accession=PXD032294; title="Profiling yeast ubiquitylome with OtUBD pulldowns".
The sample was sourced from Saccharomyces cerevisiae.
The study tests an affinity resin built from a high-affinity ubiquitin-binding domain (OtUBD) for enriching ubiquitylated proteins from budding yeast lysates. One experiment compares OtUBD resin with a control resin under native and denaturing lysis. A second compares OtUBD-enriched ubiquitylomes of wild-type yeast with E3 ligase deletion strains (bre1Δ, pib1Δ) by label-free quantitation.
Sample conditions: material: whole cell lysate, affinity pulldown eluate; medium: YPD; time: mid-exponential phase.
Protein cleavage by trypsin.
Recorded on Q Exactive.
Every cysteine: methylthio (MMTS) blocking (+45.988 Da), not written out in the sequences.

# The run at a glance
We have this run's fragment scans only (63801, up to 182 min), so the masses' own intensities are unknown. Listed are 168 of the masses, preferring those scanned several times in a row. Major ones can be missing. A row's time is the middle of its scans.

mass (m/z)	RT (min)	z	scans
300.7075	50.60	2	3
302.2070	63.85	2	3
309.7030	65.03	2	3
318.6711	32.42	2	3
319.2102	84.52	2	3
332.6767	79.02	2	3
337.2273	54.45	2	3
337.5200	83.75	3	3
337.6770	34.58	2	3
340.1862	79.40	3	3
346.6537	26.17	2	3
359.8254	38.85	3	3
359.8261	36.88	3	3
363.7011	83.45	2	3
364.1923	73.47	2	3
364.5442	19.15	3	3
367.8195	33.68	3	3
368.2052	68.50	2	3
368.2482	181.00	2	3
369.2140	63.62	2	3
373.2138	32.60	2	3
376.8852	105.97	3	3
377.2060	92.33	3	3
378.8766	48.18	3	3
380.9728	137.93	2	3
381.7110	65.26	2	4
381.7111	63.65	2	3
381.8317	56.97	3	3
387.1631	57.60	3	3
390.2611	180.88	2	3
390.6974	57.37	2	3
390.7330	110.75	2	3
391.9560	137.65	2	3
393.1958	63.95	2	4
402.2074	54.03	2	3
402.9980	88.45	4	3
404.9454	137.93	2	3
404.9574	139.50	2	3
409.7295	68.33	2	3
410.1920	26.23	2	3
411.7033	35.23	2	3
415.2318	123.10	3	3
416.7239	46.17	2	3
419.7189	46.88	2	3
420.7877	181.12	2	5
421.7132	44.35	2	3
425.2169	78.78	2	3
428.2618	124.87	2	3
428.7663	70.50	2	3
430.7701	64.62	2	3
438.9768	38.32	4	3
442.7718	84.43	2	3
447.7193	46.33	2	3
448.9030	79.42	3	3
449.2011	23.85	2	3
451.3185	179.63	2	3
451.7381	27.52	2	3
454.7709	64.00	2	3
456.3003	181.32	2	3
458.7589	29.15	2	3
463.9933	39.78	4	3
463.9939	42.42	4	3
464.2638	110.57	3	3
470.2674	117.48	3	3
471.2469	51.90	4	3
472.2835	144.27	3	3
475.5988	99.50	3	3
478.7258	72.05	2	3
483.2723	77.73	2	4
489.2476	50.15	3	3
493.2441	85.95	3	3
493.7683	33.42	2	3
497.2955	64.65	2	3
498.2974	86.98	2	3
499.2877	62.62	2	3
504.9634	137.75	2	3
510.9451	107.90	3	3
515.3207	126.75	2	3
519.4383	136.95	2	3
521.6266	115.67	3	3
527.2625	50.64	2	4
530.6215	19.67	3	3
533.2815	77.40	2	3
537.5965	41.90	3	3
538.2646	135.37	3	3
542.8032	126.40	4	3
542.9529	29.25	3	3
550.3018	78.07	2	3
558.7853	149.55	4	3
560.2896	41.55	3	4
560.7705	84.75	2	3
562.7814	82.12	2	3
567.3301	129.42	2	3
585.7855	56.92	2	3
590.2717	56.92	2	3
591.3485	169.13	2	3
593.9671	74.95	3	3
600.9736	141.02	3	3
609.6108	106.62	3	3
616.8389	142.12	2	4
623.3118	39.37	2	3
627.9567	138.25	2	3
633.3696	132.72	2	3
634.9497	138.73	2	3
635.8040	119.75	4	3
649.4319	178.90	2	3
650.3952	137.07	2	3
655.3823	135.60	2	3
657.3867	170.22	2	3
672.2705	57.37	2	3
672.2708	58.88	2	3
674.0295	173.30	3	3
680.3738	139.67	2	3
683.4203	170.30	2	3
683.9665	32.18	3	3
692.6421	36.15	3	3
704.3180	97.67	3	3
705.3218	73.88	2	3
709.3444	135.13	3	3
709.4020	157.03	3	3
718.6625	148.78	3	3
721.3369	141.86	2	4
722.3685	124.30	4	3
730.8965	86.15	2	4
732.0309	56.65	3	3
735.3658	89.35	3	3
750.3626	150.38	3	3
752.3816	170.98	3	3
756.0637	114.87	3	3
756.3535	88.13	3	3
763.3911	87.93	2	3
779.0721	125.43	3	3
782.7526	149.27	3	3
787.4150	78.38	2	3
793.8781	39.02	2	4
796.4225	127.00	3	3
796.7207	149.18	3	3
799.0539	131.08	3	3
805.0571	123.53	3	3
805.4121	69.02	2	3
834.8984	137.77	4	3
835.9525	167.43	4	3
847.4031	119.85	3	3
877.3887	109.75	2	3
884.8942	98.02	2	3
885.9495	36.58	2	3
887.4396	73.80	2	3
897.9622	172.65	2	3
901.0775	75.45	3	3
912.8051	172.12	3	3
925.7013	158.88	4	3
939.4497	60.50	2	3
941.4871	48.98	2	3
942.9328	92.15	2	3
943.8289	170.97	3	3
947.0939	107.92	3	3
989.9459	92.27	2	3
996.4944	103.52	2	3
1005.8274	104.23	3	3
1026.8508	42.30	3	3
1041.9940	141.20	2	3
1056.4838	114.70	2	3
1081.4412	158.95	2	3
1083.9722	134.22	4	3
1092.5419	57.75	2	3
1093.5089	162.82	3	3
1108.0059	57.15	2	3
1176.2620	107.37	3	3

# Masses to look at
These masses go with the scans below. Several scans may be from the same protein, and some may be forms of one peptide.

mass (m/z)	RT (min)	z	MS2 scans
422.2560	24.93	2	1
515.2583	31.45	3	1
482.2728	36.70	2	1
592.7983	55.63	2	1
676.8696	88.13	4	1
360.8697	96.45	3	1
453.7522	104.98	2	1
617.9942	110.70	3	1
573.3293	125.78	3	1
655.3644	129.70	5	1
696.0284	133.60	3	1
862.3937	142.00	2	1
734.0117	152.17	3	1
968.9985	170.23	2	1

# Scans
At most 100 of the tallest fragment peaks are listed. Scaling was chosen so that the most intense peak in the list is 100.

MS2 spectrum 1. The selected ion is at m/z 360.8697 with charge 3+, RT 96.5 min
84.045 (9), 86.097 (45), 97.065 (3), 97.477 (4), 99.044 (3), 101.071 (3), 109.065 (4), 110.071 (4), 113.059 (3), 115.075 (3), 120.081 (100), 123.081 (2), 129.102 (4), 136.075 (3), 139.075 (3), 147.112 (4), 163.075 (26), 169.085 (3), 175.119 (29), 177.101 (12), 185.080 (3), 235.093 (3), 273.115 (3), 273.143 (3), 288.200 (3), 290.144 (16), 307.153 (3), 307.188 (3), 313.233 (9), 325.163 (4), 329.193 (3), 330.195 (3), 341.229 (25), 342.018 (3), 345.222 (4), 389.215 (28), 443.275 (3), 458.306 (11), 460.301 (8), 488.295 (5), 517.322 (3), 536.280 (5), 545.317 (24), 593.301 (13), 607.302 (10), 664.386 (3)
Marked peaks: 175.119 = y1 +R | 290.144 = y2 +D | 389.215 = y3 +V | 536.280 = y4 +F | 593.301 = y5 +G | 341.229 = b3 +RIA | 488.295 = b4 +F | 545.317 = b5 +G | 273.115 = y2-NH3 | 313.233 = a3 | 460.301 = a4 | 517.322 = a5 | 86.097 = L/I immonium | 120.081 = F immonium
Leading candidate: RIAFGFVDR - 99%
From: DNA-directed RNA polymerase II subunit RPB1 (RPO21, P04050)

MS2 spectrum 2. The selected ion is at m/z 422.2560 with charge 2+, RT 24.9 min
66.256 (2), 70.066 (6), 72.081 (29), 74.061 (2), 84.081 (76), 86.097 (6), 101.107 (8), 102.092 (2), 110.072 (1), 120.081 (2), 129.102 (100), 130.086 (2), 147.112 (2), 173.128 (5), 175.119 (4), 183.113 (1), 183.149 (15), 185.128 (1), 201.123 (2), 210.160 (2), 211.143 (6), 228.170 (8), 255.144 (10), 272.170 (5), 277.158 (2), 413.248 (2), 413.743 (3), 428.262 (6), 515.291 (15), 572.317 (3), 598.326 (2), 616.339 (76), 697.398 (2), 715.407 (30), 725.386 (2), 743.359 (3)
Marked peaks: 175.119 = y1 +R | 272.170 = y2 +P | 428.262 = y4 +GV | 515.291 = y5 +S | 616.339 = y6 +T | 715.407 = y7 +V | 228.170 = b2 +KV | 255.144 = y2-NH3 | 598.326 = y6-H2O | 697.398 = y7-H2O | 210.160 = b2-H2O | 211.143 = b2-NH3 | 101.107 = a1 | 413.248 = parent-H2O 2+ | 413.743 = parent-NH3 2+ | 173.128 = internal VT-CO | 183.113 = internal VT-H2O | 201.123 = internal VT | 70.066 = P immonium | 72.081 = V immonium | 74.061 = T immonium | 84.081 = K-NH3 immonium
Leading candidate: KVTSGVPR - 99%
From: DNA-directed RNA polymerase II subunit RPB1 (RPO21, P04050)

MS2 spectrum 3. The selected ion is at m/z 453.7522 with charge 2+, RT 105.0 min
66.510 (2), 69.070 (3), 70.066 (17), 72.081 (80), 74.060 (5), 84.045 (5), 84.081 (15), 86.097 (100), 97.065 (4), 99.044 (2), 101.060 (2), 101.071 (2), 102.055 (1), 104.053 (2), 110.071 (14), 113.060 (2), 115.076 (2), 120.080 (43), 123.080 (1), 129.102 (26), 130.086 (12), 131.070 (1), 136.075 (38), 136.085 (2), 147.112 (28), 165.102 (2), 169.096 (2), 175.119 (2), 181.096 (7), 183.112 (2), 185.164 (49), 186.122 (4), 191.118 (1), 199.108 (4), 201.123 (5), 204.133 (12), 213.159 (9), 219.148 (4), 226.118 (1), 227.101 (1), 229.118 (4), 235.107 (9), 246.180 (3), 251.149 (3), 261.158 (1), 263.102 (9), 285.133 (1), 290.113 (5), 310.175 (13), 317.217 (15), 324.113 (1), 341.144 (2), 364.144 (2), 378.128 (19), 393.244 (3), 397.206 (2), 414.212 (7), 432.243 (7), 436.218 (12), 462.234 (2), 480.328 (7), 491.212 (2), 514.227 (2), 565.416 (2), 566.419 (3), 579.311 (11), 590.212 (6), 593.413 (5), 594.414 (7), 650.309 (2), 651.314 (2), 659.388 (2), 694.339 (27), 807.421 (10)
Marked peaks: 147.112 = y1 +K | 204.133 = y2 +G | 317.217 = y3 +L | 432.243 = y4 +D | 579.311 = y5 +F | 694.339 = y6 +D | 807.421 = y7 +L | 213.159 = b2 +VL | 129.102 = y1-H2O | 130.086 = y1-NH3 | 186.122 = y2-H2O | 310.175 = b3-H2O | 185.164 = a2 | 201.123 = internal LD-CO | 229.118 = internal LD | 235.107 = internal DF-CO | 263.102 = internal DF | 378.128 = internal DFD | 491.212 = internal LDFD | 72.081 = V immonium | 84.081 = K-NH3 immonium | 86.097 = L/I immonium | 120.080 = F immonium
Leading candidate: VLDFDLGK - 99%
From: Mitochondrial distribution and morphology protein 12 (MDM12, Q92328)

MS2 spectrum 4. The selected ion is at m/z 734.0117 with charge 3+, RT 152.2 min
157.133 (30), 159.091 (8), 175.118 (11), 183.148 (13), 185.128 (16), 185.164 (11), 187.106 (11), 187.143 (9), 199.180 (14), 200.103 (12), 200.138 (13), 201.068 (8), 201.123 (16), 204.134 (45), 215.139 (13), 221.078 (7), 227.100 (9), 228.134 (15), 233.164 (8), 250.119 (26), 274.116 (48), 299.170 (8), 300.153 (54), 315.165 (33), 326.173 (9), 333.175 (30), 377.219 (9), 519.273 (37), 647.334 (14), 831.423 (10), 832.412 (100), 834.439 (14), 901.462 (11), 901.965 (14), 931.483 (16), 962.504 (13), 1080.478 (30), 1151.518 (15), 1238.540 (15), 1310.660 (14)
Marked peaks: 204.134 = y2 +GK | 333.175 = y3 +E | 519.273 = y5 +SV | 647.334 = y6 +Q | 832.412 = y8 +GQ | 931.483 = y9 +V | 1080.478 = y10 +C | 1151.518 = y11 +A | 1238.540 = y12 +S | 831.423 = b8 | 187.106 = y2-NH3 | 315.165 = y3-H2O | 274.116 = b3-H2O | 157.133 = internal IA-CO | 185.128 = internal IA | 200.103 = internal AQ | 200.138 = internal IN-CO | 228.134 = internal IN | 299.170 = internal NIA
Leading candidate: GSFINIAQMSACVGQQSVEGK - 99%
From: DNA-directed RNA polymerase II subunit RPB1 (RPO21, P04050)

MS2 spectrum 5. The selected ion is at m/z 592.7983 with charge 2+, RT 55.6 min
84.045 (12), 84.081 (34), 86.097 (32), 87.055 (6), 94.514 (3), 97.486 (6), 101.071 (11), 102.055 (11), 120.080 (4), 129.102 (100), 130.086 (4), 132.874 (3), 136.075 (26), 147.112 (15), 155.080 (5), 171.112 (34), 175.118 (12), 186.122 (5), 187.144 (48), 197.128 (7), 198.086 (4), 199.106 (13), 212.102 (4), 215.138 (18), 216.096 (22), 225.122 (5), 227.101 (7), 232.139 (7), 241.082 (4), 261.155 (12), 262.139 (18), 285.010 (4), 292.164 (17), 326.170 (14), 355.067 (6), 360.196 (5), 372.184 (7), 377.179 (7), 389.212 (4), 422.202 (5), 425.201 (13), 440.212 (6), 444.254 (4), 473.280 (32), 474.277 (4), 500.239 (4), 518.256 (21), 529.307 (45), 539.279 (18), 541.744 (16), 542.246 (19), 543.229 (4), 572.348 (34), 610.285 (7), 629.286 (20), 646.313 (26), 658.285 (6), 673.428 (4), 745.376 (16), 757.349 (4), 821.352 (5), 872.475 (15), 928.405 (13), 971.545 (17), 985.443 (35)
Marked peaks: 147.112 = y1 +K | 261.155 = y2 +N | 389.212 = y3 +Q | 518.256 = y4 +E | 646.313 = y5 +Q | 745.376 = y6 +V | 225.122 = b2 +[-17.0265]-QL | 326.170 = b3 +T | 440.212 = b4 +N | 539.279 = b5 +V | 129.102 = y1-H2O | 130.086 = y1-NH3 | 372.184 = y3-NH3 | 500.239 = y4-H2O | 629.286 = y5-NH3 | 422.202 = b4-H2O | 84.045 = a1 | 197.128 = a2 | 84.081 = K-NH3 immonium | 86.097 = L/I immonium | 87.055 = N immonium | 101.071 = Q immonium | 102.055 = E immonium
Leading candidate: [-17.0265]-QLTNVQEQNK - 99%
From: Protein CASP (COY1, P34237)

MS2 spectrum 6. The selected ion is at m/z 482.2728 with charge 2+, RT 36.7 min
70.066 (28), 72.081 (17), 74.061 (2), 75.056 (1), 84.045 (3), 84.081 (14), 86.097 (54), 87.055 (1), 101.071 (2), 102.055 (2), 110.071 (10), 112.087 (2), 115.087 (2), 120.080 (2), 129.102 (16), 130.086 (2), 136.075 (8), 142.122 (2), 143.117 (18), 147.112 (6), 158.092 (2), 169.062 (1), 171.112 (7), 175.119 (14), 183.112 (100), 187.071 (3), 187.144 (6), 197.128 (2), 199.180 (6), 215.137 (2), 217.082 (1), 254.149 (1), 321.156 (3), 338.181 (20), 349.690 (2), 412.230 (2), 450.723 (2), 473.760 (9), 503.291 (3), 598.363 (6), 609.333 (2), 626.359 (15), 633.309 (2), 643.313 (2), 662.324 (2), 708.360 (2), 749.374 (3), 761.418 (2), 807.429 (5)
Marked peaks: 175.119 = y1 +R | 338.181 = y2 +Y | 708.360 = y5 +LQE | 807.429 = y6 +V | 626.359 = b5 | 158.092 = y1-NH3 | 321.156 = y2-NH3 | 609.333 = b5-NH3 | 598.363 = a5 | 473.760 = parent-NH3 2+ | 72.081 = V immonium | 84.045 = E-H2O immonium | 86.097 = L/I immonium | 101.071 = Q immonium | 102.055 = E immonium | 112.087 = R-NH3 immonium | 136.075 = Y immonium
Leading candidate: RVLQEYR - 95%
From: DNA-directed RNA polymerase II subunit RPB1 (RPO21, P04050)

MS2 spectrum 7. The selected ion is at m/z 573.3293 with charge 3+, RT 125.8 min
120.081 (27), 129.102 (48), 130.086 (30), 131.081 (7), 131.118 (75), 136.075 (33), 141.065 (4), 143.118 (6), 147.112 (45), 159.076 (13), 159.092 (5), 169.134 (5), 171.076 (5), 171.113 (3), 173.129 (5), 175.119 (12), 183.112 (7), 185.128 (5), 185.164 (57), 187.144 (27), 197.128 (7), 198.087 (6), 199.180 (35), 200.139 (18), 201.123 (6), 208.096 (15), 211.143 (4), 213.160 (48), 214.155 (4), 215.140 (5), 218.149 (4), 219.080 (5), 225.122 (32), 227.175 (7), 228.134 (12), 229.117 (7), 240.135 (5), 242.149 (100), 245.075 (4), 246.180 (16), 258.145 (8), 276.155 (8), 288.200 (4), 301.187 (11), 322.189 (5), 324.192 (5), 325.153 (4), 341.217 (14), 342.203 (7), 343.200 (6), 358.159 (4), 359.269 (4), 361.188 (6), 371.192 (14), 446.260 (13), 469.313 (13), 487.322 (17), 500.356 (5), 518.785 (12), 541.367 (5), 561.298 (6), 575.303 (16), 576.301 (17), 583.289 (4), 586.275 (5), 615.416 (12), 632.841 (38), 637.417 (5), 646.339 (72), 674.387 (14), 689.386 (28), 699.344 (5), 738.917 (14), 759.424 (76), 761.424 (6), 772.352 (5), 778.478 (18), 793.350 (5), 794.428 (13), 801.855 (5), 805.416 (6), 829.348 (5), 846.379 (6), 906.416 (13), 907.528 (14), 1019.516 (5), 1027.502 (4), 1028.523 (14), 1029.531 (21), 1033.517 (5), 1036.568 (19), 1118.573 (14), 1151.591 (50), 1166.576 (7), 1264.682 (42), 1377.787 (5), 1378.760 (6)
Marked peaks: 147.112 = y1 +K | 246.180 = y2 +V | 359.269 = y3 +L | 487.322 = y4 +Q | 615.416 = y5 +K | 778.478 = y6 +Y | 907.528 = y7 +E | 1036.568 = y8 +E | 518.785 = y8 2+ | 1151.591 = y9 +D | 576.301 = y9 2+ | 1264.682 = y10 +L | 632.841 = y10 2+ | 689.386 = y11 2+ +L | 738.917 = y12 2+ +V | 242.149 = b2 +LQ | 341.217 = b3 +V | 129.102 = y1-H2O | 130.086 = y1-NH3 | 469.313 = y4-H2O | 225.122 = b2-NH3 | 324.192 = b3-NH3 | 794.428 = b7-NH3 | 214.155 = a2 | 342.203 = internal LLD | 358.159 = internal LDE | 136.075 = Y immonium
Leading candidate: LQVLLDEEYKQLVK - 99%
From: DNA-directed RNA polymerase II subunit RPB1 (RPO21, P04050)

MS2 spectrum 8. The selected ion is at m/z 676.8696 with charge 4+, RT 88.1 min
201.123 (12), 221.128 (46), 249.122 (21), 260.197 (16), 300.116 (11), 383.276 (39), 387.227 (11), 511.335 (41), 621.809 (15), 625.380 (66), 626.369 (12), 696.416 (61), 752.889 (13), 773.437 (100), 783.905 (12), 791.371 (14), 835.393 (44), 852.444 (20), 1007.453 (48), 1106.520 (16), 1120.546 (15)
Marked peaks: 260.197 = y2 +IK | 773.437 = y7 | 387.227 = y7 2+ | 383.276 = b3 +RII | 511.335 = b4 +Q | 625.380 = b5 +N | 696.416 = b6 +A | 221.128 = internal TF-CO | 249.122 = internal TF | 300.116 = internal PSD
Leading candidate: RIIQNAQQTFHIDHTKPSDLTIK - 90%
From: DNA-directed RNA polymerase II subunit RPB1 (RPO21, P04050)

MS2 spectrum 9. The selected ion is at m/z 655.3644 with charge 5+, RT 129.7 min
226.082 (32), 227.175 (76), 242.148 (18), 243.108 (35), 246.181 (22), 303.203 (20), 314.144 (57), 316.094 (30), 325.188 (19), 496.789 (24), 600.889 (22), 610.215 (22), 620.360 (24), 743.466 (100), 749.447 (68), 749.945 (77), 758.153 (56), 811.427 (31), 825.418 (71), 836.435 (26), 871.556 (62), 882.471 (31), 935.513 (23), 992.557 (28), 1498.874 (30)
Marked peaks: 246.181 = y2 +VK | 303.203 = y3 +G | 743.466 = y7 | 871.556 = y8 +K | 749.447 = y14 2+ | 935.513 = y25 3+ | 227.175 = b2 +II | 242.148 = internal IQ | 243.108 = internal QN | 314.144 = internal QNA | 749.945 = y14 2+ isotope
Leading candidate: IIQNAQQTFHIDHTKPSDLTIKDIVLGVK - 90%
From: DNA-directed RNA polymerase II subunit RPB1 (RPO21, P04050)

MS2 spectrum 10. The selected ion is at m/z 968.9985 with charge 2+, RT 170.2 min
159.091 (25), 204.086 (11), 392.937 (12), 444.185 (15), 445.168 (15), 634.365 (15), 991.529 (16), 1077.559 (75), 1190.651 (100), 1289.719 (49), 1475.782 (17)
Marked peaks: 634.365 = y5 | 1077.559 = y9 | 1190.651 = y10 +L | 1289.719 = y11 +V | 1475.782 = y12 +W | 444.185 = b4-H2O | 445.168 = b4-NH3 | 159.091 = W immonium
Leading candidate: QAFDWVLSNIEAQFLR - 90%
From: DNA-directed RNA polymerase II subunit RPB1 (RPO21, P04050)

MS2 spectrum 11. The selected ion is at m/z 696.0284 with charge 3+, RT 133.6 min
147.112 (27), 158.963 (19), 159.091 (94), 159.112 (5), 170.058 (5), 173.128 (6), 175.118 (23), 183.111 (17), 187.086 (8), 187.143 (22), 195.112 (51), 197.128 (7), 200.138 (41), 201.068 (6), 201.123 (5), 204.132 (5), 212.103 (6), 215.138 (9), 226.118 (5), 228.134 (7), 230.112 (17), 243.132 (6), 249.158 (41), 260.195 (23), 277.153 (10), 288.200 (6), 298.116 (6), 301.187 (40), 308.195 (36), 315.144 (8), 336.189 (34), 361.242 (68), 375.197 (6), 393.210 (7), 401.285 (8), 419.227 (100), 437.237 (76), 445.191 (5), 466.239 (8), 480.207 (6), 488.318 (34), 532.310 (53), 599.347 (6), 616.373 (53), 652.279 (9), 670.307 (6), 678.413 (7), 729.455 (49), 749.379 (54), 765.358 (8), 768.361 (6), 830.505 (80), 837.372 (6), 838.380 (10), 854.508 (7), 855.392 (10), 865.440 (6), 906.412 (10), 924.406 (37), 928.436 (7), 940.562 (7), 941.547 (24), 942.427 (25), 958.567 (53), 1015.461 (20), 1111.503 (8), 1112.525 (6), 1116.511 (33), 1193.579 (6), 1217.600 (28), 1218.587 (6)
Marked peaks: 175.118 = y1 +R | 288.200 = y2 +L | 401.285 = y3 +I | 488.318 = y4 +S | 616.373 = y5 +Q | 729.455 = y6 +L | 830.505 = y7 +T | 958.567 = y8 +Q | 230.112 = b2 +TQ | 466.239 = b4 +VH | 768.361 = b7 +STN | 855.392 = b8 +S | 942.427 = b9 +S | 599.347 = y5-NH3 | 940.562 = y8-H2O | 941.547 = y8-NH3 | 212.103 = b2-H2O | 837.372 = b8-H2O | 924.406 = b9-H2O | 670.307 = b12-H2O 2+ | 301.187 = a3 | 159.091 = W immonium
Leading candidate: TQVHSTNSSWQTLQSILR - 99%
From: Putative mitochondrial carrier protein PET8 (PET8, P38921)

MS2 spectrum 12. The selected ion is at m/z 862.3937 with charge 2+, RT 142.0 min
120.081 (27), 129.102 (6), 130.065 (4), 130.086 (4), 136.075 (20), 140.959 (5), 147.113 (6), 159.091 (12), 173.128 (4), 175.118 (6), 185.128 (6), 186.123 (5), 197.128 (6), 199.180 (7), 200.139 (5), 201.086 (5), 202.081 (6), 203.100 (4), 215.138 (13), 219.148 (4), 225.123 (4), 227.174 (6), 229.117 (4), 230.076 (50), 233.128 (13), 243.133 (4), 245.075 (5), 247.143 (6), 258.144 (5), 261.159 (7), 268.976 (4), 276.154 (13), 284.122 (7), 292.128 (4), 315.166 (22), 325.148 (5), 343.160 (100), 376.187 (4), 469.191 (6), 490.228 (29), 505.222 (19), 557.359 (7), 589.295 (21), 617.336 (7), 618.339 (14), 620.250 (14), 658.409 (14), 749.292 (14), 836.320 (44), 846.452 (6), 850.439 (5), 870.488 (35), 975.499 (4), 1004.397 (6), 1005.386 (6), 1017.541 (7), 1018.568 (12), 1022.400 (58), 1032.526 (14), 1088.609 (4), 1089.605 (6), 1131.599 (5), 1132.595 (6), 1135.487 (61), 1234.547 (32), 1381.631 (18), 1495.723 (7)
Marked peaks: 147.113 = y1 +K | 276.154 = y2 +E | 505.222 = y4 +ND | 620.250 = y5 +D | 749.292 = y6 +E | 836.320 = y7 +S | 1022.400 = y8 +W | 1135.487 = y9 +I | 1234.547 = y10 +V | 1381.631 = y11 +F | 230.076 = b2 +ND | 343.160 = b3 +L | 490.228 = b4 +F | 589.295 = b5 +V | 129.102 = y1-H2O | 130.086 = y1-NH3 | 258.144 = y2-H2O | 1004.397 = y8-H2O | 325.148 = b3-H2O | 202.081 = a2 | 315.166 = a3 | 219.148 = internal FV-CO | 229.117 = internal DL | 245.075 = internal ED | 247.143 = internal FV | 261.159 = internal LF | 376.187 = internal DLF | 120.081 = F immonium | 159.091 = W immonium
Leading candidate: NDLFVIWSEDNDEK - 99%
From: DNA-directed RNA polymerase II subunit RPB1 (RPO21, P04050)

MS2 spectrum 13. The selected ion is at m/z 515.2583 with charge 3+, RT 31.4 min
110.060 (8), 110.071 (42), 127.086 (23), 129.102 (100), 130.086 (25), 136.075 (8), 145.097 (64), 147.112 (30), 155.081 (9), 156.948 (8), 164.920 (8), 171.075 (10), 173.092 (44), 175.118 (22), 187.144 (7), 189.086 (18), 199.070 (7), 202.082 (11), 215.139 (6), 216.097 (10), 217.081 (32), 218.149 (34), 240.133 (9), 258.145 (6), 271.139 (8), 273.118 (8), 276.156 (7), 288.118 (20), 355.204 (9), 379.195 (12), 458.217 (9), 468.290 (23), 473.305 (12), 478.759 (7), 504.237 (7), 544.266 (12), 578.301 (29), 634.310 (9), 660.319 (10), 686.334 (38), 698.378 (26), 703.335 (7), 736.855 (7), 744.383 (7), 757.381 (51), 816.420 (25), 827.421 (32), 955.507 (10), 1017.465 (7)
Marked peaks: 147.112 = y1 +K | 218.149 = y2 +A | 355.204 = y3 +H | 468.290 = y4 +L | 698.378 = y6 +TE | 827.421 = y7 +E | 955.507 = y8 +K | 578.301 = y10 2+ +AE | 686.334 = y12 2+ +SE | 736.855 = y13 2+ +T | 173.092 = b2 +AT | 129.102 = y1-H2O | 130.086 = y1-NH3 | 634.310 = y11-NH3 2+ | 155.081 = b2-H2O | 145.097 = a2 | 171.075 = internal TS-H2O | 189.086 = internal TS | 199.070 = internal SE-H2O | 217.081 = internal SE | 240.133 = internal EK-H2O | 258.145 = internal EK | 288.118 = internal SEA | 110.071 = H immonium
Leading candidate: ATSEAEKETELHAK - 99%
From: Protein CASP (COY1, P34237)

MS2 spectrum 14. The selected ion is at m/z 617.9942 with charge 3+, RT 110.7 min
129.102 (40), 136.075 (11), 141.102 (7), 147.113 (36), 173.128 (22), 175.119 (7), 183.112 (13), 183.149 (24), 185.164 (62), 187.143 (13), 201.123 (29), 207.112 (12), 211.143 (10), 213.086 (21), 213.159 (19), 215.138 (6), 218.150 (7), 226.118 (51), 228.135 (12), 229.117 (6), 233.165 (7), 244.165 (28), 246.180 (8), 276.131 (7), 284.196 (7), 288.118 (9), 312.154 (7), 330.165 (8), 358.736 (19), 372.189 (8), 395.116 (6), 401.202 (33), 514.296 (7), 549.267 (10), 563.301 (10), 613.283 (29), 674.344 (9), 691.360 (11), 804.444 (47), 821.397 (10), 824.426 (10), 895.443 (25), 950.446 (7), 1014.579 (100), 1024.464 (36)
Marked peaks: 147.113 = y1 +K | 563.301 = y5 | 691.360 = y6 +Q | 804.444 = y7 +L | 1014.579 = y9 +PL | 201.123 = b2 +LS | 330.165 = b3 +E | 401.202 = b4 +A | 613.283 = b6 +PD | 129.102 = y1-H2O | 183.112 = b2-H2O | 312.154 = b3-H2O | 173.128 = a2 | 183.149 = internal PL-CO | 211.143 = internal PL | 213.086 = internal PD | 226.118 = internal PQ | 288.118 = internal SEA
Leading candidate: LSEAPDPQPLLQSSLEK - 99%
From: Protein CASP (COY1, P34237)

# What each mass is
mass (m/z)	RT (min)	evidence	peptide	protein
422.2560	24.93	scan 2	KVTSGVPR	RPO21
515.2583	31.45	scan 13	ATSEAEKETELHAK	COY1
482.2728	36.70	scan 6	RVLQEYR	RPO21
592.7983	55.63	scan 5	[-17.0265]-QLTNVQEQNK	COY1
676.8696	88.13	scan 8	RIIQNAQQTFHIDHTKPSDLTIK	RPO21
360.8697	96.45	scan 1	RIAFGFVDR	RPO21
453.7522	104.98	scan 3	VLDFDLGK	MDM12
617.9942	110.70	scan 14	LSEAPDPQPLLQSSLEK	COY1
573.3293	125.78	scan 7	LQVLLDEEYKQLVK	RPO21
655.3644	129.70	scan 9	IIQNAQQTFHIDHTKPSDLTIKDIVLGVK	RPO21
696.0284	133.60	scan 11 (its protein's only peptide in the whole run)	TQVHSTNSSWQTLQSILR	PET8 (rests on one peptide)
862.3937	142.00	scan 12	NDLFVIWSEDNDEK	RPO21
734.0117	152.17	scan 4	GSFINIAQMSACVGQQSVEGK	RPO21
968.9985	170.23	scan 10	QAFDWVLSNIEAQFLR	RPO21

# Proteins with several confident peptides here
- Scans 1, 2, 4, 6, 7, 8, 9, 10 and 12: 9 peptides of DNA-directed RNA polymerase II subunit RPB1 (RPO21, P04050). These scans cover residues 753-782, 925-938, 962-991, 1030-1036, 1040-1055, 1093-1100 and 1222-1235 of its 1733 residues.
- Scans 5, 13 and 14: 3 peptides of Protein CASP (COY1, P34237). These scans cover residues 97-113, 190-199 and 266-279 of its 679 residues.